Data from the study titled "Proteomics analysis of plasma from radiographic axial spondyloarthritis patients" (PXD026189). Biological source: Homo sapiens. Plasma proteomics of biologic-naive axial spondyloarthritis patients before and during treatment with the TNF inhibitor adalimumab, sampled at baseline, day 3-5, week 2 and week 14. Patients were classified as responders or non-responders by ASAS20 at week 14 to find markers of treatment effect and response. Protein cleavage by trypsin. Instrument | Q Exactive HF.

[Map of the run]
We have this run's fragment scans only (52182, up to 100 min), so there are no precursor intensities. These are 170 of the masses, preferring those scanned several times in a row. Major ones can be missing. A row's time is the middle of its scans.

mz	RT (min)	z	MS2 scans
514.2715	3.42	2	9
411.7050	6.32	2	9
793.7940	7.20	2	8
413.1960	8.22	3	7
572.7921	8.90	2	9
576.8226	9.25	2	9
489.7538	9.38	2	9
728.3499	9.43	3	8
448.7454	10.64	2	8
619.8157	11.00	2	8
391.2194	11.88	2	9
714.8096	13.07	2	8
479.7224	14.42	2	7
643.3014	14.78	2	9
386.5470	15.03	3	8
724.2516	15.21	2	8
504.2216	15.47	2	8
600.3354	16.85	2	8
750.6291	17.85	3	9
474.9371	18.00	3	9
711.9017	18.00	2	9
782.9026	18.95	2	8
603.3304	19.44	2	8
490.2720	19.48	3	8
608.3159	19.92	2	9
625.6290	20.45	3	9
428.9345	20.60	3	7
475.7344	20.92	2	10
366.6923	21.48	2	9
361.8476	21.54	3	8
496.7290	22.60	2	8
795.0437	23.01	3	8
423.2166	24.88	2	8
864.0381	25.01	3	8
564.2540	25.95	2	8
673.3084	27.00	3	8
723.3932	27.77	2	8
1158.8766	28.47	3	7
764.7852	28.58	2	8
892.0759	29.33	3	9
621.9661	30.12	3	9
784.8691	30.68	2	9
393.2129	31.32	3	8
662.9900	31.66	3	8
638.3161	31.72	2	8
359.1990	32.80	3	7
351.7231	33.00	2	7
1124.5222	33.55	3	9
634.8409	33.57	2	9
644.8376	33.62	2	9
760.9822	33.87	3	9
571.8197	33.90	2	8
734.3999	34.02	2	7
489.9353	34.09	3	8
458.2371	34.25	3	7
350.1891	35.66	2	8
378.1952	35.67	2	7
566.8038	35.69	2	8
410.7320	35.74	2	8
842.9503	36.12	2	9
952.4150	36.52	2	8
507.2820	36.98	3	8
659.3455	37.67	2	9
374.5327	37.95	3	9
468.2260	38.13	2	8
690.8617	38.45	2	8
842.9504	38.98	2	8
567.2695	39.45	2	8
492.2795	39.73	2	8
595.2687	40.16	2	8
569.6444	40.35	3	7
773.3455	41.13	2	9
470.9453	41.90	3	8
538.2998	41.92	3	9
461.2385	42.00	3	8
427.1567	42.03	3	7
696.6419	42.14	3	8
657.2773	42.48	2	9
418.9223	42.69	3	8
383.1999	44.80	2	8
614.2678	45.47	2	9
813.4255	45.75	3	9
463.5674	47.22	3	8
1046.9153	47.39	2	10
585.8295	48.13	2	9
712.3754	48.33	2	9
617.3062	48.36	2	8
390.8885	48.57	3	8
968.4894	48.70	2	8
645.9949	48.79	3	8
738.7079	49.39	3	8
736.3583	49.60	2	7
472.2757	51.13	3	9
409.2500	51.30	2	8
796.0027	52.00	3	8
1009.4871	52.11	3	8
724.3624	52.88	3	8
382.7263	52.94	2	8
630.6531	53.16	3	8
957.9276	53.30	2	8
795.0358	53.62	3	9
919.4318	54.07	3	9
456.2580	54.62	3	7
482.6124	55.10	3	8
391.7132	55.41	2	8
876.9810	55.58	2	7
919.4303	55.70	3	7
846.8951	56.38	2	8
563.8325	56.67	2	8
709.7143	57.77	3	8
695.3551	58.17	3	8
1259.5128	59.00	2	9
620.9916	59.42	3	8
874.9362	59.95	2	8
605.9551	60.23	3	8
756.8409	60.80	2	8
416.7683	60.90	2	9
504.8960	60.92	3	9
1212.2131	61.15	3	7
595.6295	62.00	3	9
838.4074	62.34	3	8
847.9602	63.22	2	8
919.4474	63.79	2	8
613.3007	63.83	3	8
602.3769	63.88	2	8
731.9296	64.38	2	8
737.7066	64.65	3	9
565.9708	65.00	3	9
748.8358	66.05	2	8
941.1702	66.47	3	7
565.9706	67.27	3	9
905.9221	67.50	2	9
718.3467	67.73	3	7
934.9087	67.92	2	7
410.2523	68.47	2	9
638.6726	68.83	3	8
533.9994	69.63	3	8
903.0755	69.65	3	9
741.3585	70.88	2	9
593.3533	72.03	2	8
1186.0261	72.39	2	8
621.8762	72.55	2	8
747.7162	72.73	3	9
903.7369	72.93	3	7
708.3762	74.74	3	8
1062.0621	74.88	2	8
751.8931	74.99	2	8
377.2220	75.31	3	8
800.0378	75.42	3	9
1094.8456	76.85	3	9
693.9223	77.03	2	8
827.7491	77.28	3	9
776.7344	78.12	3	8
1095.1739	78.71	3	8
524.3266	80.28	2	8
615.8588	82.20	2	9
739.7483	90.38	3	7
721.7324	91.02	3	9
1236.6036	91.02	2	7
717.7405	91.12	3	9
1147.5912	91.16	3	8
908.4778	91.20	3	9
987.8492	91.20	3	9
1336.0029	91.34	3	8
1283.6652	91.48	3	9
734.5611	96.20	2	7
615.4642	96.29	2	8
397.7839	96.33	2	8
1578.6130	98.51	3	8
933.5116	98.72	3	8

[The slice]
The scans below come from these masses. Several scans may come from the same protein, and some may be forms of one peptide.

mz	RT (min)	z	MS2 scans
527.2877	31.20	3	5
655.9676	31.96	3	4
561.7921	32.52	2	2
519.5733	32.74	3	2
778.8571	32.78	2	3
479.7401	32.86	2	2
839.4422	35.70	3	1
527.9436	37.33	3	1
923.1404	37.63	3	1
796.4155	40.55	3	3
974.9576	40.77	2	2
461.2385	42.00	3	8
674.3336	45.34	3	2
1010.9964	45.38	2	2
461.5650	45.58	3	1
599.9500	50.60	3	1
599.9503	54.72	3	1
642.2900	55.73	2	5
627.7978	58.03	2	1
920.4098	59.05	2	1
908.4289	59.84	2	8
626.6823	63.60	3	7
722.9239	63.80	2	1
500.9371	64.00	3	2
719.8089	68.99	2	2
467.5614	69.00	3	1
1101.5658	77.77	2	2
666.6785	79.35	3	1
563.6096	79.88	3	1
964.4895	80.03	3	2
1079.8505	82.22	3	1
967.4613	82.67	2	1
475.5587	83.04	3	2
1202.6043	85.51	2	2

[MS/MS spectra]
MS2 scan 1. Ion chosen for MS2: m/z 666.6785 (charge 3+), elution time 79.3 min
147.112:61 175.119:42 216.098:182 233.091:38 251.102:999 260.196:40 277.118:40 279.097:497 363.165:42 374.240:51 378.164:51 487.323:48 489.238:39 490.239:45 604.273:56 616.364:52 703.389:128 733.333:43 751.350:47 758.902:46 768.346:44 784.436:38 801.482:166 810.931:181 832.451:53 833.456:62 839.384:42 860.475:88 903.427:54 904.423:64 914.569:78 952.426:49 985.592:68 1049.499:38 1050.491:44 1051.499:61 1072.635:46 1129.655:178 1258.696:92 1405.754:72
Ranked matches:
#1 DYVSQFEGSALGKQ[Deamidated]LNLK (confidence 99%)
Protein: Apolipoprotein A-I (APOA1, P02647)
Peak identities:
m/z 147.112: y1+
m/z 216.098: internal SQ
m/z 251.102: a2+
m/z 260.196: y2+
m/z 277.118: internal FE
m/z 279.097: b2+
m/z 363.165: internal SQF
m/z 374.240: y3+
m/z 378.164: b3+
m/z 487.323: y4+
m/z 616.364: y5+
m/z 703.389: y13++
m/z 758.902: y14-NH3++
m/z 801.482: y7+
m/z 810.931: y15++
m/z 860.475: y16++
m/z 914.569: y8+
m/z 985.592: y9+
m/z 1072.635: y10+
m/z 1129.655: y11+
m/z 1258.696: y12+
m/z 1405.754: y13+

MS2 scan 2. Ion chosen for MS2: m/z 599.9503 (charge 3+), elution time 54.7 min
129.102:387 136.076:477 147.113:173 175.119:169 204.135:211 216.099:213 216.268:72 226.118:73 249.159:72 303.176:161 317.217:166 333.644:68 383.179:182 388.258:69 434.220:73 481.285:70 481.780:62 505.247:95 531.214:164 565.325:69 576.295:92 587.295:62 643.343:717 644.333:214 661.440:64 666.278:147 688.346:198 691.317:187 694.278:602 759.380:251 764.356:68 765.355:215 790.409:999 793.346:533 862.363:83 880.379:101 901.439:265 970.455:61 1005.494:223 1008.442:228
Ranked matches:
#1 DSGRDYVSQFEGS[Dehydrated]ALGK (confidence 45%)
#2 DSGRDYVSQFE[Dehydrated]GSALGK (confidence 45%)
Same sequence; the site is what is uncertain.
Protein: Apolipoprotein A-I (APOA1, P02647)
Peak identities, assuming the first:
m/z 129.102: y1-H2O+
m/z 136.076: immonium Y
m/z 147.113: y1+
m/z 204.135: y2+
m/z 216.099: internal SQ
m/z 317.217: y3+
m/z 388.258: y4+
m/z 531.214: b5+
m/z 643.343: y7+
m/z 694.278: b6+
m/z 765.355: a7+
m/z 790.409: y8+
m/z 793.346: b7+
m/z 862.363: b8-H2O+
m/z 880.379: b8+
m/z 901.439: y9-NH3+
m/z 1005.494: y10+
m/z 1008.442: b9+

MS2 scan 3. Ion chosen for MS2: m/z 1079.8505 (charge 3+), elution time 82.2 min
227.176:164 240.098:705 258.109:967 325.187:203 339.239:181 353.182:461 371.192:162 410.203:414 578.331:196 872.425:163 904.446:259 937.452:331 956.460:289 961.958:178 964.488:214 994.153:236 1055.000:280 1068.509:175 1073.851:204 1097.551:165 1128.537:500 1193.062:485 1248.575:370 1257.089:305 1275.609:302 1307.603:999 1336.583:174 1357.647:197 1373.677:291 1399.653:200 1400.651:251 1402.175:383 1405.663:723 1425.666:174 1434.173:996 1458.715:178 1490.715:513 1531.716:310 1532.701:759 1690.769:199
Ranked matches:
#1 EQLGPVTQEFWDNLEKETEGLRQEM[Oxidation]SK (confidence 90%)
Protein: Apolipoprotein A-I (APOA1, P02647)
Peak identities:
m/z 240.098: b2-H2O+
m/z 258.109: b2+
m/z 353.182: b3-H2O+
m/z 371.192: b3+
m/z 410.203: b4-H2O+
m/z 904.446: y15++
m/z 956.460: y24+++
m/z 961.958: y16++
m/z 964.488: y8+
m/z 994.153: y25+++
m/z 1055.000: y17++
m/z 1073.851: p-H2O+++
m/z 1128.537: y18++
m/z 1193.062: y19++
m/z 1248.575: y20-NH3++
m/z 1257.089: y20++
m/z 1275.609: y21-CH4SO++
m/z 1307.603: y21++
m/z 1373.677: y23-CH4SO++
m/z 1402.175: y24-CH4SO++
m/z 1405.663: y23++
m/z 1425.666: y24-NH3++
m/z 1434.173: y24++
m/z 1458.715: y25-CH4SO++
m/z 1490.715: y25++

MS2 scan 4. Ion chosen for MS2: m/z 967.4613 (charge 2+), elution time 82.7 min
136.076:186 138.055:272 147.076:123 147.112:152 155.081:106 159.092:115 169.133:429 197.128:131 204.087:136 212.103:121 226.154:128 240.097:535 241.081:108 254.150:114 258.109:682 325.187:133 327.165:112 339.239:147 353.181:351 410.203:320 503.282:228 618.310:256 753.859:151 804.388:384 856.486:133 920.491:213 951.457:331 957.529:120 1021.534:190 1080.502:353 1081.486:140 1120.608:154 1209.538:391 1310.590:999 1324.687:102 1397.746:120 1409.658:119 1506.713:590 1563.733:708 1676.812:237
Ranked matches:
#1 EQLGPVTQ[Deamidated]EFWDNLEK (confidence 98%)
Protein: Apolipoprotein A-I (APOA1, P02647)
Peak identities:
m/z 147.112: y1+
m/z 155.081: internal GP
m/z 159.092: immonium W
m/z 169.133: internal PV-CO
m/z 197.128: internal PV
m/z 240.097: b2-H2O+
m/z 241.081: b2-NH3+
m/z 254.150: internal GPV
m/z 258.109: b2+
m/z 353.181: b3-H2O+
m/z 410.203: b4-H2O+
m/z 503.282: y4+
m/z 618.310: y5+
m/z 753.859: y12++
m/z 804.388: y6+
m/z 951.457: y7+
m/z 1080.502: y8+
m/z 1209.538: y9+
m/z 1310.590: y10+
m/z 1409.658: y11+
m/z 1506.713: y12+
m/z 1563.733: y13+
m/z 1676.812: y14+

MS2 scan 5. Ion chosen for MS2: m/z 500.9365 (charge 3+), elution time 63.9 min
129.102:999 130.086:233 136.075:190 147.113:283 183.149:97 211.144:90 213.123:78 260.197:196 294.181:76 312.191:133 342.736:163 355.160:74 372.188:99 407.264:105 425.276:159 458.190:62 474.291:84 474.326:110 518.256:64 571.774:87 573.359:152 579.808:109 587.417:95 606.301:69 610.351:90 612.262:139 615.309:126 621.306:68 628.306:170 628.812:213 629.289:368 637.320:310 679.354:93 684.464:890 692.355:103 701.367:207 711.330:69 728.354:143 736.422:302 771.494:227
Ranked matches:
#1 VKDLATVYVDVLK with a calcium ion in place of two protons (+37.947 Da); the site is not settled (confidence 90%)
Protein: Apolipoprotein A-I (APOA1, P02647)
Peak identities:
m/z 129.102: y1-H2O+
m/z 130.086: y1-NH3+
m/z 136.075: immonium Y
m/z 147.113: y1+
m/z 211.144: b2-NH3+
m/z 260.197: y2+
m/z 474.291: y4+
m/z 571.774: b10++
m/z 573.359: y5+
m/z 621.306: b11++
m/z 628.812: y11-NH3++
m/z 637.320: y11++
m/z 701.367: y12++
m/z 736.422: y6+

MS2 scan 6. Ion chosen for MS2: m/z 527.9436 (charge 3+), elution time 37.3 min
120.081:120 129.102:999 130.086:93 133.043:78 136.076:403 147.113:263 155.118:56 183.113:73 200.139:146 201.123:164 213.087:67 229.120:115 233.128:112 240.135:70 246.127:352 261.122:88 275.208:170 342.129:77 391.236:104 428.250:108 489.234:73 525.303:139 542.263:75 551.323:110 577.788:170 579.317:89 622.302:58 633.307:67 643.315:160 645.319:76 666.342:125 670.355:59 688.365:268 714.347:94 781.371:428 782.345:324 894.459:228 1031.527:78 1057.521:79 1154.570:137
Ranked matches:
#1 AKVQ[Deamidated]PYLDDFQ[Deamidated]KK (confidence 95%)
Protein: Apolipoprotein A-I (APOA1, P02647)
Peak identities:
m/z 120.081: immonium F
m/z 129.102: y1-H2O+
m/z 130.086: y1-NH3+
m/z 136.076: immonium Y
m/z 147.113: y1+
m/z 183.113: b2-NH3+
m/z 200.139: b2+
m/z 201.123: internal VQ[Deamidated]-CO
m/z 229.120: internal VQ[Deamidated]
m/z 233.128: internal PY-CO
m/z 261.122: internal PY
m/z 275.208: y2+
m/z 428.250: b4+
m/z 489.234: internal VQ[Deamidated]PY
m/z 525.303: b5+
m/z 551.323: y4+
m/z 577.788: y9++
m/z 633.307: y10-H2O++
m/z 666.342: y5+
m/z 670.355: b6-H2O+
m/z 688.365: b6+
m/z 781.371: y6+
m/z 894.459: y7+
m/z 1057.521: y8+
m/z 1154.570: y9+

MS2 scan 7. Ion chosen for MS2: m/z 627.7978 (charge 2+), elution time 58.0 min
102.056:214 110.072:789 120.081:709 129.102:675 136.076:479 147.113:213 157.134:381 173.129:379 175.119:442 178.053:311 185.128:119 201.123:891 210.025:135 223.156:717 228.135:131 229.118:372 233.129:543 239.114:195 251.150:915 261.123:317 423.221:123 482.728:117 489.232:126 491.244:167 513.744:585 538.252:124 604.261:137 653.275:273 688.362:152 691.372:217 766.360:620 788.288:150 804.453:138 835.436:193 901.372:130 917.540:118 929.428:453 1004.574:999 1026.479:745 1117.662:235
Ranked matches:
#1 VQ[Deamidated]PYLDDFQ[Deamidated]K (confidence 98%)
Protein: Apolipoprotein A-I (APOA1, P02647)
Peak identities:
m/z 120.081: immonium F
m/z 129.102: y1-H2O+
m/z 136.076: immonium Y
m/z 147.113: y1+
m/z 201.123: a2+
m/z 229.118: b2+
m/z 423.221: y3+
m/z 489.232: b4+
m/z 513.744: y8++
m/z 538.252: y4+
m/z 604.261: internal PYLDD
m/z 653.275: y5+
m/z 766.360: y6+
m/z 929.428: y7+
m/z 1026.479: y8+

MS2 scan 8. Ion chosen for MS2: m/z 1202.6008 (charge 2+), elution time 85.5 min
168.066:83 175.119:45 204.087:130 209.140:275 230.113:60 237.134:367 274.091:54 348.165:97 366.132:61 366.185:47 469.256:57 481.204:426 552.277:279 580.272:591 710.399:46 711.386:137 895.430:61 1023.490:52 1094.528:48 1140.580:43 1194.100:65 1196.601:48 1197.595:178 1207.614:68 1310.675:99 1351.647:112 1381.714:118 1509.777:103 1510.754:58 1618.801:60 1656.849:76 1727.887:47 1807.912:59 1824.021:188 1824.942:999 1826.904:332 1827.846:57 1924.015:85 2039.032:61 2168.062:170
Ranked matches:
#1 HVEDVPAFQALGSLNDLQ[Deamidated]FFR (confidence 85%)
#2 HVEDVPAFQALGSLN[Deamidated]DLQFFR (confidence 10%)
Same sequence; the site is what is uncertain.
Protein: Zinc-alpha-2-glycoprotein (AZGP1, P25311)
Peak identities, assuming the first:
m/z 175.119: y1+
m/z 209.140: a2+
m/z 237.134: b2+
m/z 348.165: b3-H2O+
m/z 469.256: y3+
m/z 481.204: b4+
m/z 552.277: a5+
m/z 580.272: b5+
m/z 711.386: y5+
m/z 895.430: b8+
m/z 1023.490: b9+
m/z 1094.528: b10+
m/z 1140.580: y9+
m/z 1194.100: p-NH3++
m/z 1197.595: y10+
m/z 1207.614: b11+
m/z 1310.675: y11+
m/z 1351.647: b13+
m/z 1381.714: y12+
m/z 1509.777: y13+
m/z 1656.849: y14+
m/z 1727.887: y15+
m/z 1807.912: y16-NH3+
m/z 1824.942: y16+
m/z 1924.015: y17+
m/z 2039.032: y18+
m/z 2168.062: y19+

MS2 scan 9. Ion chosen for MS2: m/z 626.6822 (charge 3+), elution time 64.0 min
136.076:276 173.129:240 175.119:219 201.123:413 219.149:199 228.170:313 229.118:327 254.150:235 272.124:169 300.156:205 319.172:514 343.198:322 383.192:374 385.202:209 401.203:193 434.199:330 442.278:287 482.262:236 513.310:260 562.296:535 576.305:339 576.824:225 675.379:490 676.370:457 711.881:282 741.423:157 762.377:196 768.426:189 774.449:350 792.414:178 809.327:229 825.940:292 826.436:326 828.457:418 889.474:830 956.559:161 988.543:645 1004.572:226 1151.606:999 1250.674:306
Ranked matches:
#1 VKDLATVYVDVLKDSGR (confidence 99%)
Protein: Apolipoprotein A-I (APOA1, P02647)
Peak identities:
m/z 136.076: immonium Y
m/z 173.129: internal TV-CO
m/z 175.119: y1+
m/z 201.123: internal TV
m/z 228.170: b2+
m/z 229.118: internal DL
m/z 300.156: internal DLA
m/z 319.172: y3+
m/z 343.198: b3+
m/z 401.203: internal DLAT
m/z 434.199: y4+
m/z 562.296: y5+
m/z 576.305: y10++
m/z 675.379: y6+
m/z 676.370: y12++
m/z 711.881: y13++
m/z 768.426: y14++
m/z 774.449: y7+
m/z 825.940: y15++
m/z 826.436: y15++ isotope
m/z 889.474: y8+
m/z 988.543: y9+
m/z 1151.606: y10+
m/z 1250.674: y11+

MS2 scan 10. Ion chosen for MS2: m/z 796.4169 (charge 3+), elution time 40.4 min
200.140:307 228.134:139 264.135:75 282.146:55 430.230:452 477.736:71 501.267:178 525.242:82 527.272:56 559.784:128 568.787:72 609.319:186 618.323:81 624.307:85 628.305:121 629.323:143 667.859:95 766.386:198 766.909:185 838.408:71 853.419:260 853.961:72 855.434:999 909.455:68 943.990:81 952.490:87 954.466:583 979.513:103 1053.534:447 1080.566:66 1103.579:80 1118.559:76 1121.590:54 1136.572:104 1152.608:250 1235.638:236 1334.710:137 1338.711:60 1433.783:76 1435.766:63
Ranked matches:
#1 NILDRQDPPSVVVTSHQAPGEK (confidence 99%)
Protein: Zinc-alpha-2-glycoprotein (AZGP1, P25311)
Peak identities:
m/z 200.140: a2+
m/z 228.134: b2+
m/z 264.135: internal PPS-H2O
m/z 282.146: internal PPS
m/z 430.230: y4+
m/z 477.736: y9++
m/z 501.267: y5+
m/z 527.272: y10++
m/z 559.784: b10-H2O++
m/z 568.787: b10++
m/z 609.319: b11-H2O++
m/z 618.323: b11++
m/z 629.323: y6+
m/z 667.859: b12++
m/z 766.386: y7+
m/z 766.909: y15++
m/z 838.408: b7-NH3+
m/z 853.419: y8+
m/z 855.434: b7+
m/z 943.990: b17++
m/z 952.490: b8+
m/z 954.466: y9+
m/z 979.513: b18++
m/z 1053.534: y10+
m/z 1080.566: y20++
m/z 1118.559: b10-H2O+
m/z 1136.572: b10+
m/z 1152.608: y11+
m/z 1235.638: b11+
m/z 1334.710: b12+
m/z 1338.711: y13+
m/z 1433.783: b13+
m/z 1435.766: y14+

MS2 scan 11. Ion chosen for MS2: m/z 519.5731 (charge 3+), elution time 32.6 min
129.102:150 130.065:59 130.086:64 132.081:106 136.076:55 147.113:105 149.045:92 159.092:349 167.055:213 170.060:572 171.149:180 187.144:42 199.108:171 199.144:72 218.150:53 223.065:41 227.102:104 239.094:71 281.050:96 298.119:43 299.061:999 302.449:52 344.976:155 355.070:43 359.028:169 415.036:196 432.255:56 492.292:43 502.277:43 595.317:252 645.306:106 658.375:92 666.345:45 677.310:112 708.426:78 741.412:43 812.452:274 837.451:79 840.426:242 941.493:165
Ranked matches:
#1 WQEEM[Oxidation]ELYRQ[Deamidated]K (confidence 80%)
#2 WQEEM[Oxidation]ELYR[Deamidated]QK (confidence 5%)
Same sequence; the site is what is uncertain.
Protein: Apolipoprotein A-I (APOA1, P02647)
Peak identities, assuming the first:
m/z 129.102: y1-H2O+
m/z 130.086: y1-NH3+
m/z 136.076: immonium Y
m/z 147.113: y1+
m/z 159.092: immonium W
m/z 298.119: b2-NH3+
m/z 432.255: y3+
m/z 595.317: y4+
m/z 677.310: y10-NH3++
m/z 837.451: y6+

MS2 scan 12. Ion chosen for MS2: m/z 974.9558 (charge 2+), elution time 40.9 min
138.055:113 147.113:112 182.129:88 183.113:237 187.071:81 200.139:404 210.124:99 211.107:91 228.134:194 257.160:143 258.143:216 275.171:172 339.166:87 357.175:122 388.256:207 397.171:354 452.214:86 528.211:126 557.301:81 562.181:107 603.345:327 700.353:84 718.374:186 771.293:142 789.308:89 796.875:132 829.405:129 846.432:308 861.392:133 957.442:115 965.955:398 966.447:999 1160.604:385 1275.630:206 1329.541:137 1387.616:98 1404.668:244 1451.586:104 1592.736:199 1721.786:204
Ranked matches:
#1 QVEGMEDWKQDSQLQK (confidence 99%)
Protein: Zinc-alpha-2-glycoprotein (AZGP1, P25311)
Peak identities:
m/z 147.113: y1+
m/z 187.071: internal EG
m/z 200.139: a2+
m/z 210.124: b2-H2O+
m/z 211.107: b2-NH3+
m/z 228.134: b2+
m/z 257.160: y2-H2O+
m/z 258.143: y2-NH3+
m/z 275.171: y2+
m/z 339.166: b3-H2O+
m/z 357.175: b3+
m/z 388.256: y3+
m/z 397.171: b4-NH3+
m/z 528.211: b5-NH3+
m/z 603.345: y5+
m/z 718.374: y6+
m/z 771.293: b7-H2O+
m/z 789.308: b7+
m/z 796.875: y13++
m/z 829.405: y7-NH3+
m/z 846.432: y7+
m/z 861.392: y14++
m/z 965.955: p-H2O++
m/z 966.447: p-NH3++
m/z 1160.604: y9+
m/z 1275.630: y10+
m/z 1329.541: b11-NH3+
m/z 1404.668: y11+
m/z 1592.736: y13+
m/z 1721.786: y14+

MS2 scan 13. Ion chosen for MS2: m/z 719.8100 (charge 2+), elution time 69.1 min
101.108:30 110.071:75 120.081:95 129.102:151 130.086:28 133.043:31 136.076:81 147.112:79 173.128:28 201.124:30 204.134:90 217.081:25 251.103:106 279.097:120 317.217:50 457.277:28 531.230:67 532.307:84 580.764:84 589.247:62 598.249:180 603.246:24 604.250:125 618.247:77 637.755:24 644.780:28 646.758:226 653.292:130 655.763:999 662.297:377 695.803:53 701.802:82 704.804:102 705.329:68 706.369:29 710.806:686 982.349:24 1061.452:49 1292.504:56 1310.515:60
Relative to scan 1, this peptide measures about 559.41 Da lighter. Recurring here: scan 1's b2+ and y1+. Shifted by that mass, divided by the ion's charge: scan 1's y15++ to 531.230 (y10++ here), y16++ to 580.764 (y11++ here).
Ranked matches:
#1 DYVSQFEGSALGK, carrying a calcium ion in place of two protons (+37.947 Da) at an undetermined site (confidence 90%)
Protein: Apolipoprotein A-I (APOA1, P02647)
Peak identities:
m/z 101.108: immonium K
m/z 120.081: immonium F
m/z 129.102: y1-H2O+
m/z 130.086: y1-NH3+
m/z 136.076: immonium Y
m/z 147.112: y1+
m/z 204.134: y2+
m/z 251.103: a2+
m/z 279.097: b2+
m/z 317.217: y3+
m/z 457.277: y5-H2O+
m/z 531.230: y10++
m/z 532.307: y6+
m/z 580.764: y11++
m/z 653.292: y12-H2O++
m/z 662.297: y12++
m/z 710.806: p-H2O++
m/z 1061.452: y10+
m/z 1292.504: b12+

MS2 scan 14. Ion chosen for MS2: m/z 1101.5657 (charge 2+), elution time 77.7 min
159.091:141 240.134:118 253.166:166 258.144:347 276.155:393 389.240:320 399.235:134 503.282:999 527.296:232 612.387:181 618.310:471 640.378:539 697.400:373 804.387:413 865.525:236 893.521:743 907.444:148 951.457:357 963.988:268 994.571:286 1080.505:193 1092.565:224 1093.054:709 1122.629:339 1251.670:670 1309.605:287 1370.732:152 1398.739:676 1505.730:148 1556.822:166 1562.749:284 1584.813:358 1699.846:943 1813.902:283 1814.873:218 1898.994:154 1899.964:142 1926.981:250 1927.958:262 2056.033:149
Compared with scan 4, the neutral mass is about 268.21 Da heavier. The peaks in common include scan 4's y4+, y5+, y6+, y7+ and y8+.
Ranked matches:
#1 LREQLGPVTQEFWDNLEK (confidence 99%)
Protein: Apolipoprotein A-I (APOA1, P02647)
Peak identities:
m/z 159.091: immonium W
m/z 253.166: b2-NH3+
m/z 258.144: y2-H2O+
m/z 276.155: y2+
m/z 389.240: y3+
m/z 399.235: b3+
m/z 503.282: y4+
m/z 527.296: b4+
m/z 612.387: a5+
m/z 618.310: y5+
m/z 640.378: b5+
m/z 697.400: b6+
m/z 804.387: y6+
m/z 865.525: a8+
m/z 893.521: b8+
m/z 907.444: b15++
m/z 951.457: y7+
m/z 963.988: b16++
m/z 994.571: b9+
m/z 1080.505: y8+
m/z 1092.565: p-H2O++
m/z 1093.054: p-NH3++
m/z 1122.629: b10+
m/z 1251.670: b11+
m/z 1309.605: y10+
m/z 1398.739: b12+
m/z 1505.730: y12+
m/z 1556.822: a13+
m/z 1562.749: y13+
m/z 1584.813: b13+
m/z 1699.846: b14+
m/z 1813.902: b15+
m/z 1926.981: b16+

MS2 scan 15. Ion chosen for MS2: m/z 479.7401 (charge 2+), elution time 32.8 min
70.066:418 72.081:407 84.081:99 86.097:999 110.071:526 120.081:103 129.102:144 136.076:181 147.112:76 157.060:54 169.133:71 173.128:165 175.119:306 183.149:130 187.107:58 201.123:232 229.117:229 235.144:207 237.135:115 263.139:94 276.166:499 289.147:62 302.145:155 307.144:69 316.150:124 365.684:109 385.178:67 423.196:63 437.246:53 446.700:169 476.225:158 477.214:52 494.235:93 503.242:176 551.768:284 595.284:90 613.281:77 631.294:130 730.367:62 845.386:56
Ranked matches:
#1 IDVHW[Dioxidation]TR (confidence 90%)
Protein: Zinc-alpha-2-glycoprotein (AZGP1, P25311)
Peak identities:
m/z 72.081: immonium V
m/z 86.097: immonium L/I
m/z 110.071: immonium H
m/z 175.119: y1+
m/z 201.123: a2+
m/z 229.117: b2+
m/z 237.135: internal VH
m/z 276.166: y2+
m/z 307.144: y4-H2O++
m/z 316.150: y4++
m/z 365.684: y5++
m/z 423.196: y6++
m/z 476.225: y3-H2O+
m/z 477.214: y3-NH3+
m/z 494.235: y3+
m/z 613.281: y4-H2O+
m/z 631.294: y4+
m/z 730.367: y5+
m/z 845.386: y6+

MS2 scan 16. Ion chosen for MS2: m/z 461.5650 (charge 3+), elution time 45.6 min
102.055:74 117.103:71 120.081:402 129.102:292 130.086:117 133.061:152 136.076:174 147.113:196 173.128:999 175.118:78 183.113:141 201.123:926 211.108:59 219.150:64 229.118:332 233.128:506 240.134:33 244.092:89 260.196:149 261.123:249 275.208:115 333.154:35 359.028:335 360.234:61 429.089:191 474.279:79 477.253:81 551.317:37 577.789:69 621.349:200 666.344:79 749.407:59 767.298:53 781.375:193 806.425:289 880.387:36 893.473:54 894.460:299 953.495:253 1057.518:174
Against scan 7, the neutral mass is about 128.09 Da heavier. Recurring here: scan 7's b2+ and y1+. Moved by the same mass: that scan's y3+ to 551.317 (y4+ here), y4+ to 666.344 (y5+ here), y5+ to 781.375 (y6+ here), y6+ to 894.460 (y7+ here), y7+ to 1057.518 (y8+ here).
Ranked matches:
#1 VQ[Deamidated]PYLDDFQ[Deamidated]KK (confidence 95%)
Protein: Apolipoprotein A-I (APOA1, P02647)
Peak identities:
m/z 120.081: immonium F
m/z 129.102: y1-H2O+
m/z 130.086: y1-NH3+
m/z 136.076: immonium Y
m/z 147.113: y1+
m/z 201.123: a2+
m/z 211.108: b2-H2O+
m/z 229.118: b2+
m/z 233.128: internal PY-CO
m/z 261.123: internal PY
m/z 275.208: y2+
m/z 551.317: y4+
m/z 577.789: y9++
m/z 666.344: y5+
m/z 781.375: y6+
m/z 894.460: y7+
m/z 1057.518: y8+

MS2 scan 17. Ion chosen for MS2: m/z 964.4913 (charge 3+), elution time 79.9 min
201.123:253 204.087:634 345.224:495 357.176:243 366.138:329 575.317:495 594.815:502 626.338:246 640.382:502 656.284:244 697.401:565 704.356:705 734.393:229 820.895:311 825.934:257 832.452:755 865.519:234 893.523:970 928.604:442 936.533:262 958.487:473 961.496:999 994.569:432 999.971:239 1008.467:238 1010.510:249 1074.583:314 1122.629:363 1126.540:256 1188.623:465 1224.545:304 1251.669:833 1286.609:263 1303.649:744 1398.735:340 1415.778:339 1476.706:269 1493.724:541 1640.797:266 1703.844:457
Relative to scan 14, this peptide measures about 689.34 Da heavier. Shared peaks include that scan's b5+, b6+, b8+, b9+, b10+, b11+ and b12+. Moved by the same mass: that scan's y6+ to 1493.724 (y12+ here), y7+ to 1640.797 (y13+ here).
Ranked matches:
#1 LREQLGPVTQEFW[Trp->Kynurenin]DNLEKETEGLR (confidence 90%)
Protein: Apolipoprotein A-I (APOA1, P02647)
Peak identities:
m/z 201.123: internal VT
m/z 345.224: y3+
m/z 357.176: internal NLE
m/z 575.317: y5+
m/z 594.815: y10++
m/z 626.338: b11++
m/z 640.382: b5+
m/z 697.401: b6+
m/z 704.356: y6+
m/z 820.895: y13++
m/z 832.452: y7+
m/z 893.523: b8+
m/z 958.487: p-H2O+++
m/z 961.496: y8+
m/z 994.569: b9+
m/z 999.971: y16++
m/z 1074.583: y9+
m/z 1122.629: b10+
m/z 1126.540: y19++
m/z 1188.623: y10+
m/z 1251.669: b11+
m/z 1286.609: y11-NH3+
m/z 1303.649: y11+
m/z 1398.735: b12+
m/z 1476.706: y12-NH3+
m/z 1493.724: y12+
m/z 1640.797: y13+
m/z 1703.844: b14+

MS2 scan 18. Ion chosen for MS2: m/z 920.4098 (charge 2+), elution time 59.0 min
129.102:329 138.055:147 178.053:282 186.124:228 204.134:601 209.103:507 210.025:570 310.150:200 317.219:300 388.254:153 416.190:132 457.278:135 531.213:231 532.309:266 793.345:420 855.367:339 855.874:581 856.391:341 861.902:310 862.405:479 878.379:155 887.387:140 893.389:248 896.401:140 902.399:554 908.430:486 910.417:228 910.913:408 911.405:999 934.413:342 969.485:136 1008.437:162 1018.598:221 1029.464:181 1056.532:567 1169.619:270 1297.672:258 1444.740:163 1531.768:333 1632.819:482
Against scan 13, this peptide measures about 401.20 Da heavier. Recurring here: that scan's y2+, y3+ and y6+.
Ranked matches:
#1 DSGRDYVSQFEGSALGK, carrying an aluminium ion in place of three protons (+23.958 Da) at an undetermined site (confidence 90%)
Protein: Apolipoprotein A-I (APOA1, P02647)
Peak identities:
m/z 129.102: y1-H2O+
m/z 186.124: y2-H2O+
m/z 204.134: y2+
m/z 317.219: y3+
m/z 388.254: y4+
m/z 416.190: b4+
m/z 457.278: y5-H2O+
m/z 531.213: b5+
m/z 532.309: y6+
m/z 793.345: b7+
m/z 911.405: p-H2O++
m/z 1008.437: b9+
m/z 1029.464: y10-H2O+

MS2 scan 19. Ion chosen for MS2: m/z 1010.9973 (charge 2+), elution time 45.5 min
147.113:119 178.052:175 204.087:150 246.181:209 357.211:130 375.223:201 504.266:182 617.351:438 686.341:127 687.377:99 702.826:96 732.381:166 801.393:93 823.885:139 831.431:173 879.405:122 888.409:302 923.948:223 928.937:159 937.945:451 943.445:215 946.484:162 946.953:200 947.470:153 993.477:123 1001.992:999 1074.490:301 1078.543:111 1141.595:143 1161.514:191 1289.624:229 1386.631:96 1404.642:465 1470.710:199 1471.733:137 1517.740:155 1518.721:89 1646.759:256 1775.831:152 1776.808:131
Ranked matches:
#1 ETEGLRQEMSKDLEEVK (confidence 99%)
Protein: Apolipoprotein A-I (APOA1, P02647)
Peak identities:
m/z 147.113: y1+
m/z 246.181: y2+
m/z 357.211: y3-H2O+
m/z 375.223: y3+
m/z 504.266: y4+
m/z 617.351: y5+
m/z 686.341: b6+
m/z 702.826: b12++
m/z 732.381: y6+
m/z 823.885: b14++
m/z 831.431: y14++
m/z 879.405: b15-H2O++
m/z 888.409: b15++
m/z 928.937: b16-H2O++
m/z 937.945: b16++
m/z 943.445: b8+
m/z 946.484: y16++
m/z 1001.992: p-H2O++
m/z 1074.490: b9+
m/z 1078.543: y9+
m/z 1161.514: b10+
m/z 1289.624: b11+
m/z 1386.631: b12-H2O+
m/z 1404.642: b12+
m/z 1517.740: b13+
m/z 1646.759: b14+
m/z 1775.831: b15+

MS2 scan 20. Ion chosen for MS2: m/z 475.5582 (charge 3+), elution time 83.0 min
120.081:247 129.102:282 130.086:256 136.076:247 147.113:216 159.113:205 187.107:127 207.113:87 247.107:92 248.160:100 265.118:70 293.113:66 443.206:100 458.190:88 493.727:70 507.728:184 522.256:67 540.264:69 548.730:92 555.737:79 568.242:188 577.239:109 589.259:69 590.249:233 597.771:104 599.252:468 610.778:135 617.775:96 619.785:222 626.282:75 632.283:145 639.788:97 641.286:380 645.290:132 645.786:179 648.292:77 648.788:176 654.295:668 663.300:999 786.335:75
Ranked matches:
#1 VSFLSALEEYTK plus a calcium ion in place of two protons (+37.947 Da), site not determined (confidence 40%)
Protein: Apolipoprotein A-I (APOA1, P02647), if the peptide is right
Peak identities:
m/z 120.081: immonium F
m/z 129.102: y1-H2O+
m/z 130.086: y1-NH3+
m/z 136.076: immonium Y
m/z 147.113: y1+
m/z 159.113: a2+
m/z 187.107: b2+
m/z 247.107: internal YT-H2O
m/z 248.160: y2+
m/z 265.118: internal YT
m/z 293.113: internal EY
m/z 522.256: y4-H2O+
m/z 540.264: y4+
m/z 610.778: y10-H2O++
m/z 619.785: y10++
m/z 654.295: y11-H2O++
m/z 663.300: y11++

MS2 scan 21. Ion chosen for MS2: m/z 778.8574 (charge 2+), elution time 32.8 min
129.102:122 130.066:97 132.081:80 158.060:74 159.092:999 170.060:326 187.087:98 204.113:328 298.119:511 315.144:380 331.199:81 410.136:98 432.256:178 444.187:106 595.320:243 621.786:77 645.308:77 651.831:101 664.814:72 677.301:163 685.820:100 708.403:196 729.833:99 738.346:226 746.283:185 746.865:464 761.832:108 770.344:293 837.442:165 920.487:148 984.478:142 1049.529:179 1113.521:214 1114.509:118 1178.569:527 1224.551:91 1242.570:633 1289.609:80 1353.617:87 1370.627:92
Ranked matches:
#1 WQEEM[Oxidation]ELYRQ[Deamidated]K (confidence 98%)
Protein: Apolipoprotein A-I (APOA1, P02647)
Peak identities:
m/z 129.102: y1-H2O+
m/z 159.092: immonium W
m/z 298.119: b2-NH3+
m/z 315.144: b2+
m/z 432.256: y3+
m/z 444.187: b3+
m/z 595.320: y4+
m/z 621.786: y9++
m/z 677.301: y10-NH3++
m/z 685.820: y10++
m/z 708.403: y5+
m/z 770.344: p-NH3++
m/z 837.442: y6+
m/z 920.487: y7-CH4SO+
m/z 984.478: y7+
m/z 1049.529: y8-CH4SO+
m/z 1113.521: y8+
m/z 1178.569: y9-CH4SO+
m/z 1224.551: y9-H2O+
m/z 1242.570: y9+
m/z 1370.627: y10+

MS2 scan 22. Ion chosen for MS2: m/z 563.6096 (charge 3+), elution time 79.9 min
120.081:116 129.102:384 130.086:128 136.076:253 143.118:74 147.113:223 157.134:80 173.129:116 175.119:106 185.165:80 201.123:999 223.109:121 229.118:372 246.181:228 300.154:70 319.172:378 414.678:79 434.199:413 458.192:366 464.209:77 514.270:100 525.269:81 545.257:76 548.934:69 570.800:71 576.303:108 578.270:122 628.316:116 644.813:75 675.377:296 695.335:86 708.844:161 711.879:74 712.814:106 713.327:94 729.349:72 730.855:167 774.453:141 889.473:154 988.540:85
Ranked matches: no reliable match

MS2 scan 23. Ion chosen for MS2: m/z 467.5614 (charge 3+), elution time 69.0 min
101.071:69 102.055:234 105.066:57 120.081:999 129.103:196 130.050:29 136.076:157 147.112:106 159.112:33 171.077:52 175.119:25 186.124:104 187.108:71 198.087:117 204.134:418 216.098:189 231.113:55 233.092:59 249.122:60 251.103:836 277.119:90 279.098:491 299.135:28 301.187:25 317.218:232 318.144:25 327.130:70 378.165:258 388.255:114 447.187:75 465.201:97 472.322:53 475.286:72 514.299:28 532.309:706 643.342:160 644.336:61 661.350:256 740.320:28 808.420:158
Compared with scan 13, the neutral mass is about 37.94 Da lighter. The peaks in common include that scan's b2+, y1+, y2+, y3+ and y6+.
Ranked matches:
#1 DYVSQFEGSALGK (confidence 99%)
Protein: Apolipoprotein A-I (APOA1, P02647)
Peak identities:
m/z 101.071: immonium Q
m/z 102.055: immonium E
m/z 120.081: immonium F
m/z 129.103: y1-H2O+
m/z 136.076: immonium Y
m/z 147.112: y1+
m/z 159.112: y3++
m/z 186.124: y2-H2O+
m/z 187.108: y2-NH3+
m/z 198.087: internal SQ-H2O
m/z 204.134: y2+
m/z 216.098: internal SQ
m/z 249.122: internal FE-CO
m/z 251.103: a2+
m/z 277.119: internal FE
m/z 279.098: b2+
m/z 317.218: y3+
m/z 378.165: b3+
m/z 388.255: y4+
m/z 447.187: b4-H2O+
m/z 465.201: b4+
m/z 475.286: y5+
m/z 514.299: y6-H2O+
m/z 532.309: y6+
m/z 643.342: y7-H2O+
m/z 661.350: y7+
m/z 740.320: b6+
m/z 808.420: y8+

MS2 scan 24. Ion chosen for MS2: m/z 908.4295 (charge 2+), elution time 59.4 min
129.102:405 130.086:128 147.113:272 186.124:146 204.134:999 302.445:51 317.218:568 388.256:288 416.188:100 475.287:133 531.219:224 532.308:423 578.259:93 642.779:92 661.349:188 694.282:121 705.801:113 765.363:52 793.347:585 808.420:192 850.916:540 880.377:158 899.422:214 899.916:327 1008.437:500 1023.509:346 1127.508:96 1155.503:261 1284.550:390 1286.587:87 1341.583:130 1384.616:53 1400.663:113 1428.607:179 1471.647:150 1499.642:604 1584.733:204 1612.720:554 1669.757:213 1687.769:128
Relative to scan 18, the neutral mass is about 23.96 Da lighter. Recurring here: scan 18's b4+, b5+, b7+, b9+, y2+, y3+, y4+ and y6+.
Ranked matches:
#1 DSGRDYVSQFEGSALGK (confidence 99%)
Protein: Apolipoprotein A-I (APOA1, P02647)
Peak identities:
m/z 129.102: y1-H2O+
m/z 130.086: y1-NH3+
m/z 147.113: y1+
m/z 186.124: y2-H2O+
m/z 204.134: y2+
m/z 317.218: y3+
m/z 388.256: y4+
m/z 416.188: b4+
m/z 475.287: y5+
m/z 531.219: b5+
m/z 532.308: y6+
m/z 578.259: b10++
m/z 642.779: b11++
m/z 661.349: y7+
m/z 694.282: b6+
m/z 705.801: b13-H2O++
m/z 793.347: b7+
m/z 808.420: y8+
m/z 850.916: y16++
m/z 880.377: b8+
m/z 899.422: p-H2O++
m/z 899.916: p-NH3++
m/z 1008.437: b9+
m/z 1023.509: y10+
m/z 1127.508: a10+
m/z 1155.503: b10+
m/z 1284.550: b11+
m/z 1341.583: b12+
m/z 1400.663: y13+
m/z 1428.607: b13+
m/z 1471.647: a14+
m/z 1499.642: b14+
m/z 1584.733: a15+
m/z 1612.720: b15+
m/z 1669.757: b16+

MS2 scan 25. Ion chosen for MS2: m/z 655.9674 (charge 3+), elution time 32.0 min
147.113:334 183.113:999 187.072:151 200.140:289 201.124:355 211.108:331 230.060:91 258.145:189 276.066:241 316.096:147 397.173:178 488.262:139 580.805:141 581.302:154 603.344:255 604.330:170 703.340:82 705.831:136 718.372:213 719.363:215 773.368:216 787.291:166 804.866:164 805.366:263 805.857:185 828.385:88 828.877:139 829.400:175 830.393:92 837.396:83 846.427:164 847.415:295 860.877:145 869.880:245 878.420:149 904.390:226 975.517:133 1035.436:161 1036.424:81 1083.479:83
Against scan 12, this peptide measures about 16.98 Da heavier. Shared peaks include that scan's y1+. Shifted by that mass, divided by the ion's charge: that scan's y13++ to 805.366, y14++ to 869.880.
Ranked matches:
#1 QVEGM[Oxidation]EDWKQDSQLQ[Deamidated]K (confidence 50%)
#2 QVEGM[Oxidation]EDWKQDSQ[Deamidated]LQK (confidence 40%)
#3 QVEGM[Oxidation]EDWKQ[Deamidated]DSQLQK (confidence 5%)
Same sequence; the site is what is uncertain.
Protein: Zinc-alpha-2-glycoprotein (AZGP1, P25311)
Peak identities, assuming the first:
m/z 147.113: y1+
m/z 187.072: internal EG
m/z 200.140: a2+
m/z 211.108: b2-NH3+
m/z 258.145: y2-H2O+
m/z 397.173: b4-NH3+
m/z 488.262: y8++
m/z 581.302: y9++
m/z 604.330: y5+
m/z 703.340: y11++
m/z 719.363: y6+
m/z 773.368: y13-CH4SO++
m/z 787.291: b7-H2O+
m/z 805.366: y13++
m/z 829.400: y7-H2O+
m/z 830.393: y7-NH3+
m/z 847.415: y7+
m/z 860.877: y14-H2O++
m/z 869.880: y14++
m/z 975.517: y8+

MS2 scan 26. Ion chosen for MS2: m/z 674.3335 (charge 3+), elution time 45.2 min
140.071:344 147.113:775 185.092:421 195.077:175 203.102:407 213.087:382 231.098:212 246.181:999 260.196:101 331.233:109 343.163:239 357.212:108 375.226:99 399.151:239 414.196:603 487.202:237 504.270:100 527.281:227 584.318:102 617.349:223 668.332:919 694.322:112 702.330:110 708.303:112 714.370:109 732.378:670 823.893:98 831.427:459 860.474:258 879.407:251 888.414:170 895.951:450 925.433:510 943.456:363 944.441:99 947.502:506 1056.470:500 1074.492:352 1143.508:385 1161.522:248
Same neutral mass as scan 19, in a different charge state and at about the same time. Recurring here: scan 19's b15++, y1+, y2+, y3+, y4+, y5+, y6+ and y14++.
Ranked matches:
#1 ETEGLRQEMSKDLEEVK (confidence 99%)
Protein: Apolipoprotein A-I (APOA1, P02647)
Peak identities:
m/z 147.113: y1+
m/z 203.102: a2+
m/z 213.087: b2-H2O+
m/z 231.098: b2+
m/z 246.181: y2+
m/z 357.212: y3-H2O+
m/z 375.226: y3+
m/z 399.151: b4-H2O+
m/z 487.202: internal DLEE
m/z 504.270: y4+
m/z 617.349: y5+
m/z 668.332: y11++
m/z 694.322: b12-NH3++
m/z 714.370: y6-H2O+
m/z 732.378: y6+
m/z 823.893: b14++
m/z 831.427: y14++
m/z 860.474: y7+
m/z 879.407: b15-H2O++
m/z 888.414: b15++
m/z 895.951: y15++
m/z 925.433: b8-H2O+
m/z 943.456: b8+
m/z 947.502: y8+
m/z 1056.470: b9-H2O+
m/z 1074.492: b9+
m/z 1143.508: b10-H2O+
m/z 1161.522: b10+

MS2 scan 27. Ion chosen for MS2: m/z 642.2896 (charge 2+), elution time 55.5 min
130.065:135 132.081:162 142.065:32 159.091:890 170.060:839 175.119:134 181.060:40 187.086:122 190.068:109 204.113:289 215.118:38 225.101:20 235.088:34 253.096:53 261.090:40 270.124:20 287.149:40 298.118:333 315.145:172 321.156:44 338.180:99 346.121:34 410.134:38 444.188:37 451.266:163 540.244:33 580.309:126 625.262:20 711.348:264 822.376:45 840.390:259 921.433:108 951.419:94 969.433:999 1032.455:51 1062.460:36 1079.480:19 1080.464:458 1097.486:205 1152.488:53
Against scan 21, this peptide measures about 273.14 Da lighter. Recurring here: scan 21's b2+ and b3+. Shifted by that mass: that scan's y7+ to 711.348 (y5+ here), y8+ to 840.390 (y6+ here), y9+ to 969.433 (y7+ here), y10+ to 1097.486 (y8+ here).
Ranked matches:
#1 WQEEMELYR (confidence 99%)
Protein: Apolipoprotein A-I (APOA1, P02647)
Peak identities:
m/z 159.091: immonium W
m/z 175.119: y1+
m/z 261.090: internal EM
m/z 287.149: a2+
m/z 298.118: b2-NH3+
m/z 315.145: b2+
m/z 321.156: y2-NH3+
m/z 338.180: y2+
m/z 444.188: b3+
m/z 451.266: y3+
m/z 540.244: y8-H2O++
m/z 580.309: y4+
m/z 711.348: y5+
m/z 822.376: y6-H2O+
m/z 840.390: y6+
m/z 951.419: y7-H2O+
m/z 969.433: y7+
m/z 1079.480: y8-H2O+
m/z 1080.464: y8-NH3+
m/z 1097.486: y8+

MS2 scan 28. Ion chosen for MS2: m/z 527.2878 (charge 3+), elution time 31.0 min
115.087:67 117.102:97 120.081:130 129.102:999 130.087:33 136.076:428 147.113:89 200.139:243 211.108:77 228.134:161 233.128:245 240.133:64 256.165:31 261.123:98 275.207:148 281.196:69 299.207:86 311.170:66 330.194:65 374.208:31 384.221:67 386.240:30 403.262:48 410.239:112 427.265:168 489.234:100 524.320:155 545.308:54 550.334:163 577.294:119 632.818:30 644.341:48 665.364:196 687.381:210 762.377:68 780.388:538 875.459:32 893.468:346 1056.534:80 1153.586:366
Against scan 6, this peptide measures about 1.97 Da lighter. Shared peaks include that scan's b2+, y1+ and y2+.
Ranked matches:
#1 AKVQPYLDDFQKK (confidence 99%)
Protein: Apolipoprotein A-I (APOA1, P02647)
Peak identities:
m/z 120.081: immonium F
m/z 129.102: y1-H2O+
m/z 130.087: y1-NH3+
m/z 136.076: immonium Y
m/z 147.113: y1+
m/z 200.139: b2+
m/z 228.134: internal VQ
m/z 233.128: internal PY-CO
m/z 261.123: internal PY
m/z 275.207: y2+
m/z 281.196: b3-H2O+
m/z 299.207: b3+
m/z 374.208: internal PYL
m/z 386.240: y3-NH3+
m/z 403.262: y3+
m/z 410.239: b4-NH3+
m/z 427.265: b4+
m/z 489.234: internal PYLD
m/z 524.320: b5+
m/z 550.334: y4+
m/z 577.294: y9++
m/z 632.818: y10-NH3++
m/z 665.364: y5+
m/z 687.381: b6+
m/z 762.377: y6-H2O+
m/z 780.388: y6+
m/z 875.459: y7-H2O+
m/z 893.468: y7+
m/z 1056.534: y8+
m/z 1153.586: y9+

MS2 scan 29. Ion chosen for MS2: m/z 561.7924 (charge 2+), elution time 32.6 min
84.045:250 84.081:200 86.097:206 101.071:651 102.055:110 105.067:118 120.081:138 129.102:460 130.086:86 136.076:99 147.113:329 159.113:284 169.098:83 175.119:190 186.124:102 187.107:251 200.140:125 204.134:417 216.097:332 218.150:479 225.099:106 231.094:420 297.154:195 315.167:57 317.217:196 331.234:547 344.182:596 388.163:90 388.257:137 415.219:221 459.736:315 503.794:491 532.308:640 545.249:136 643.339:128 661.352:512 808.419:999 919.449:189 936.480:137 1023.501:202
Relative to scan 23, the neutral mass is about 278.09 Da lighter. The peaks in common include scan 23's y1+, y2+, y3+, y4+, y6+, y7+ and y8+. Moved by the same mass: that scan's b4+ to 187.107 (b2+ here).
Ranked matches:
#1 VSQFEGSALGK (confidence 99%)
Protein: Apolipoprotein A-I (APOA1, P02647)
Peak identities:
m/z 84.045: immonium E-H2O
m/z 84.081: immonium K-NH3
m/z 86.097: immonium L/I
m/z 101.071: immonium Q
m/z 102.055: immonium E
m/z 120.081: immonium F
m/z 129.102: y1-H2O+
m/z 130.086: y1-NH3+
m/z 147.113: y1+
m/z 159.113: a2+
m/z 169.098: b2-H2O+
m/z 186.124: y2-H2O+
m/z 187.107: b2+
m/z 204.134: y2+
m/z 216.097: internal SQ
m/z 297.154: b3-H2O+
m/z 315.167: b3+
m/z 317.217: y3+
m/z 388.257: y4+
m/z 459.736: y9-H2O++
m/z 532.308: y6+
m/z 643.339: y7-H2O+
m/z 661.352: y7+
m/z 808.419: y8+
m/z 919.449: b9+
m/z 936.480: y9+
m/z 1023.501: y10+

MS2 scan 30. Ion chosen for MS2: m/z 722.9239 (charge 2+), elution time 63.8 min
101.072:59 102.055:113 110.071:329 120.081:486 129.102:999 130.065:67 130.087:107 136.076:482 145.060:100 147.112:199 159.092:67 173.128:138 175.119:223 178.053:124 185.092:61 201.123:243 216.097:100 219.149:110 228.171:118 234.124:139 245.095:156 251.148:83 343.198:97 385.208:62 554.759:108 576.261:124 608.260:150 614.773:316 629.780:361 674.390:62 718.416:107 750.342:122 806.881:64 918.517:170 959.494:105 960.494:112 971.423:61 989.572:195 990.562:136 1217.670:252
Compared with scan 9, this peptide measures about 433.19 Da lighter. The peaks in common include scan 9's b2+ and b3+. Shifted by that mass: that scan's y10+ to 718.416 (y6+ here).
Ranked matches:
#1 VKDLATVYVD[Dehydrated]VLK (confidence 80%)
Protein: Apolipoprotein A-I (APOA1, P02647), if the peptide is right
Peak identities:
m/z 129.102: y1-H2O+
m/z 130.087: y1-NH3+
m/z 136.076: immonium Y
m/z 147.112: y1+
m/z 228.171: b2+
m/z 343.198: b3+
m/z 718.416: y6+
m/z 918.517: y8+
m/z 989.572: b9+
m/z 1217.670: y11+

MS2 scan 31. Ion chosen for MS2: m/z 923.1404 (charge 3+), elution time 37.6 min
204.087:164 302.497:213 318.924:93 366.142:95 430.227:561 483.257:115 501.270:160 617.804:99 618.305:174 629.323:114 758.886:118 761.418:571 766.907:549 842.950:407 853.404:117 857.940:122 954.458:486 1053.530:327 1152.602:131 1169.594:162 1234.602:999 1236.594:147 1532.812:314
Ranked matches:
#1 YSKN[Deamidated]ILDRQDPPSVVVTSHQAPGEK via the M+1 peak (confidence 75%)
#2 YSKNILDRQ[Deamidated]DPPSVVVTSHQAPGEK via the M+1 peak (confidence 15%)
Protein: Zinc-alpha-2-glycoprotein (AZGP1, P25311)
Peak identities, assuming the first:
m/z 430.227: y4+
m/z 483.257: y5-H2O+
m/z 501.270: y5+
m/z 617.804: b10++
m/z 618.305: b10++ isotope
m/z 629.323: y6+
m/z 766.907: y15++
m/z 853.404: y8+
m/z 954.458: y9+
m/z 1053.530: y10+
m/z 1152.602: y11+
m/z 1234.602: b10+
m/z 1532.812: y15+

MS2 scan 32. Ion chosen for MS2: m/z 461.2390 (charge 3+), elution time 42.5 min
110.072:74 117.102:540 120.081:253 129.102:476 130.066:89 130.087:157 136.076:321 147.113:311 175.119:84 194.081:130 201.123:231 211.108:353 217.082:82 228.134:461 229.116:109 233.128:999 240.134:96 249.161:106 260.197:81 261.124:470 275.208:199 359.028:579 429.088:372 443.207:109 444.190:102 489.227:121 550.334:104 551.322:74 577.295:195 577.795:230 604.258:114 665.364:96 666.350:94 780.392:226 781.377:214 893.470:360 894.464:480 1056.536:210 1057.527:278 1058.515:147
Ranked matches:
#1 VQPYLDDFQKK via the M+1 peak (confidence 45%)
#2 VQ[Deamidated]PYLDDFQKK (confidence 15%)
#3 VQPYLDDFQ[Deamidated]KK (confidence 15%)
Protein: Apolipoprotein A-I (APOA1, P02647), if the peptide is right
Peak identities, assuming the first:
m/z 120.081: immonium F
m/z 129.102: y1-H2O+
m/z 130.087: y1-NH3+
m/z 136.076: immonium Y
m/z 147.113: y1+
m/z 211.108: b2-NH3+
m/z 228.134: b2+
m/z 275.208: y2+
m/z 550.334: y4+
m/z 577.295: y9++
m/z 577.795: y9++ isotope
m/z 604.258: internal PYLDD
m/z 665.364: y5+
m/z 780.392: y6+
m/z 893.470: y7+
m/z 1056.536: y8+

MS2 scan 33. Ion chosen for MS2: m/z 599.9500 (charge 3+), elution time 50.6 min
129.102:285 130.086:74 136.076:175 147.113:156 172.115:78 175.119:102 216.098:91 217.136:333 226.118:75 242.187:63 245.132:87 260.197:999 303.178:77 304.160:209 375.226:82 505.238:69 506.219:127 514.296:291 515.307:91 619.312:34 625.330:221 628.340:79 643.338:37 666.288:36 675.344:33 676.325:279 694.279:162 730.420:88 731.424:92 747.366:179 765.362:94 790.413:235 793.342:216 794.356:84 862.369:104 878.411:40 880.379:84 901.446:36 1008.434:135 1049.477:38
Ranked matches:
#1 DSGRDYVSQFEGS[Dehydrated]ALGK (confidence 35%)
Protein: Apolipoprotein A-I (APOA1, P02647), if the peptide is right
Peak identities:
m/z 129.102: y1-H2O+
m/z 130.086: y1-NH3+
m/z 136.076: immonium Y
m/z 147.113: y1+
m/z 514.296: y6+
m/z 625.330: y7-H2O+
m/z 643.338: y7+
m/z 694.279: b6+
m/z 790.413: y8+
m/z 793.342: b7+
m/z 862.369: b8-H2O+
m/z 880.379: b8+
m/z 901.446: y9-NH3+
m/z 1008.434: b9+

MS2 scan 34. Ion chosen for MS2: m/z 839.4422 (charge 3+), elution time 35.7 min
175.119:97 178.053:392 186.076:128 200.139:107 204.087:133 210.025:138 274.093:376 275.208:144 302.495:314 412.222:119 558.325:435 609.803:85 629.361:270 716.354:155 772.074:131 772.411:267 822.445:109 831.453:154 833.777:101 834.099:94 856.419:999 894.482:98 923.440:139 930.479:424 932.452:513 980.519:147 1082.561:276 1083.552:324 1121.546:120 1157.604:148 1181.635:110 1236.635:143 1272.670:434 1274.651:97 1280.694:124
Ranked matches:
#1 NILDRQ[Deamidated]DPPSVVVTSHQAPGEKK (confidence 55%)
#2 N[Deamidated]ILDRQDPPSVVVTSHQAPGEKK (confidence 30%)
Same sequence; the site is what is uncertain.
Protein: Zinc-alpha-2-glycoprotein (AZGP1, P25311)
Peak identities, assuming the first:
m/z 200.139: a2+
m/z 275.208: y2+
m/z 412.222: internal PGEK
m/z 558.325: y5+
m/z 609.803: b11-H2O++
m/z 629.361: y6+
m/z 822.445: y16-NH3++
m/z 833.777: p-NH3+++
m/z 856.419: b7+
m/z 894.482: y8+
m/z 1082.561: y10+
m/z 1121.546: b21++
m/z 1181.635: y11+
m/z 1236.635: b11+
m/z 1280.694: y12+

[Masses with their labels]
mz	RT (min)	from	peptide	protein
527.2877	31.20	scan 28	AKVQPYLDDFQKK	APOA1
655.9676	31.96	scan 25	QVEGM[Oxidation]EDWKQDSQLQ[Deamidated]K (site uncertain)	AZGP1
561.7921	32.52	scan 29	VSQFEGSALGK	APOA1
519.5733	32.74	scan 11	WQEEM[Oxidation]ELYRQ[Deamidated]K (site uncertain)	APOA1
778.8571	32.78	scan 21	WQEEM[Oxidation]ELYRQ[Deamidated]K	APOA1
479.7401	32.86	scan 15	IDVHW[Dioxidation]TR	AZGP1
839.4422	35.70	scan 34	NILDRQ[Deamidated]DPPSVVVTSHQAPGEKK (site uncertain)	AZGP1
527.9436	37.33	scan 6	AKVQ[Deamidated]PYLDDFQ[Deamidated]KK	APOA1
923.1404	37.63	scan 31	YSKN[Deamidated]ILDRQDPPSVVVTSHQAPGEK via the M+1 peak (uncertain)	AZGP1
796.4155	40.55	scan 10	NILDRQDPPSVVVTSHQAPGEK	AZGP1
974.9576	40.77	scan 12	QVEGMEDWKQDSQLQK	AZGP1
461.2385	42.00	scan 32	VQPYLDDFQKK via the M+1 peak (only a guess)	APOA1, if the peptide is right
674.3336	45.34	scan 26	ETEGLRQEMSKDLEEVK	APOA1
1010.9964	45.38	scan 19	ETEGLRQEMSKDLEEVK	APOA1
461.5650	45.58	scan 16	VQ[Deamidated]PYLDDFQ[Deamidated]KK	APOA1
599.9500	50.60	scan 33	DSGRDYVSQFEGS[Dehydrated]ALGK (only a guess)	APOA1, if the peptide is right
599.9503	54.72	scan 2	DSGRDYVSQFEGS[Dehydrated]ALGK (site uncertain)	APOA1
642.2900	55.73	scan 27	WQEEMELYR	APOA1
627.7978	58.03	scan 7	VQ[Deamidated]PYLDDFQ[Deamidated]K	APOA1
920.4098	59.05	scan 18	DSGRDYVSQFEGSALGK + an aluminium ion in place of three protons (+23.958 Da) (site open)	APOA1
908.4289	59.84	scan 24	DSGRDYVSQFEGSALGK	APOA1
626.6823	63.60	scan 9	VKDLATVYVDVLKDSGR	APOA1
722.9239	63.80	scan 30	VKDLATVYVD[Dehydrated]VLK (uncertain)	APOA1, if the peptide is right
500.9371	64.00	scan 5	VKDLATVYVDVLK with a calcium ion in place of two protons (+37.947 Da) (unlocalised)	APOA1
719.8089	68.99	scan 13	DYVSQFEGSALGK with a calcium ion in place of two protons (+37.947 Da) (unlocalised)	APOA1
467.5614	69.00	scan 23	DYVSQFEGSALGK	APOA1
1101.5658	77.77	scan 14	LREQLGPVTQEFWDNLEK	APOA1
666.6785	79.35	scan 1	DYVSQFEGSALGKQ[Deamidated]LNLK	APOA1
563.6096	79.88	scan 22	unassigned	-
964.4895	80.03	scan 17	LREQLGPVTQEFW[Trp->Kynurenin]DNLEKETEGLR	APOA1
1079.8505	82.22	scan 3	EQLGPVTQEFWDNLEKETEGLRQEM[Oxidation]SK	APOA1
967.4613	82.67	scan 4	EQLGPVTQ[Deamidated]EFWDNLEK	APOA1
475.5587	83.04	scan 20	VSFLSALEEYTK plus a calcium ion in place of two protons (+37.947 Da), site not determined (only a guess)	APOA1, if the peptide is right
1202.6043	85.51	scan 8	HVEDVPAFQALGSLNDLQ[Deamidated]FFR (site uncertain)	AZGP1

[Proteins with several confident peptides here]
- Scans 1, 2, 3, 4, 5, 6, 7, 9, 11, 13, 14, 16, 17, 18, 19, 21, 23, 24, 26, 27, 28 and 29: 16 peptides of Apolipoprotein A-I (APOA1, P02647). These scans cover residues 35-69 and 84-142 of its 267 residues. Scans 20, 30, 32 and 33 may belong here too.
- Scans 8, 10, 12, 15, 25, 31 and 34: 6 peptides of Zinc-alpha-2-glycoprotein (AZGP1, P25311). These scans cover residues 40-60, 76-91, 196-221 and 235-241 of its 298 residues.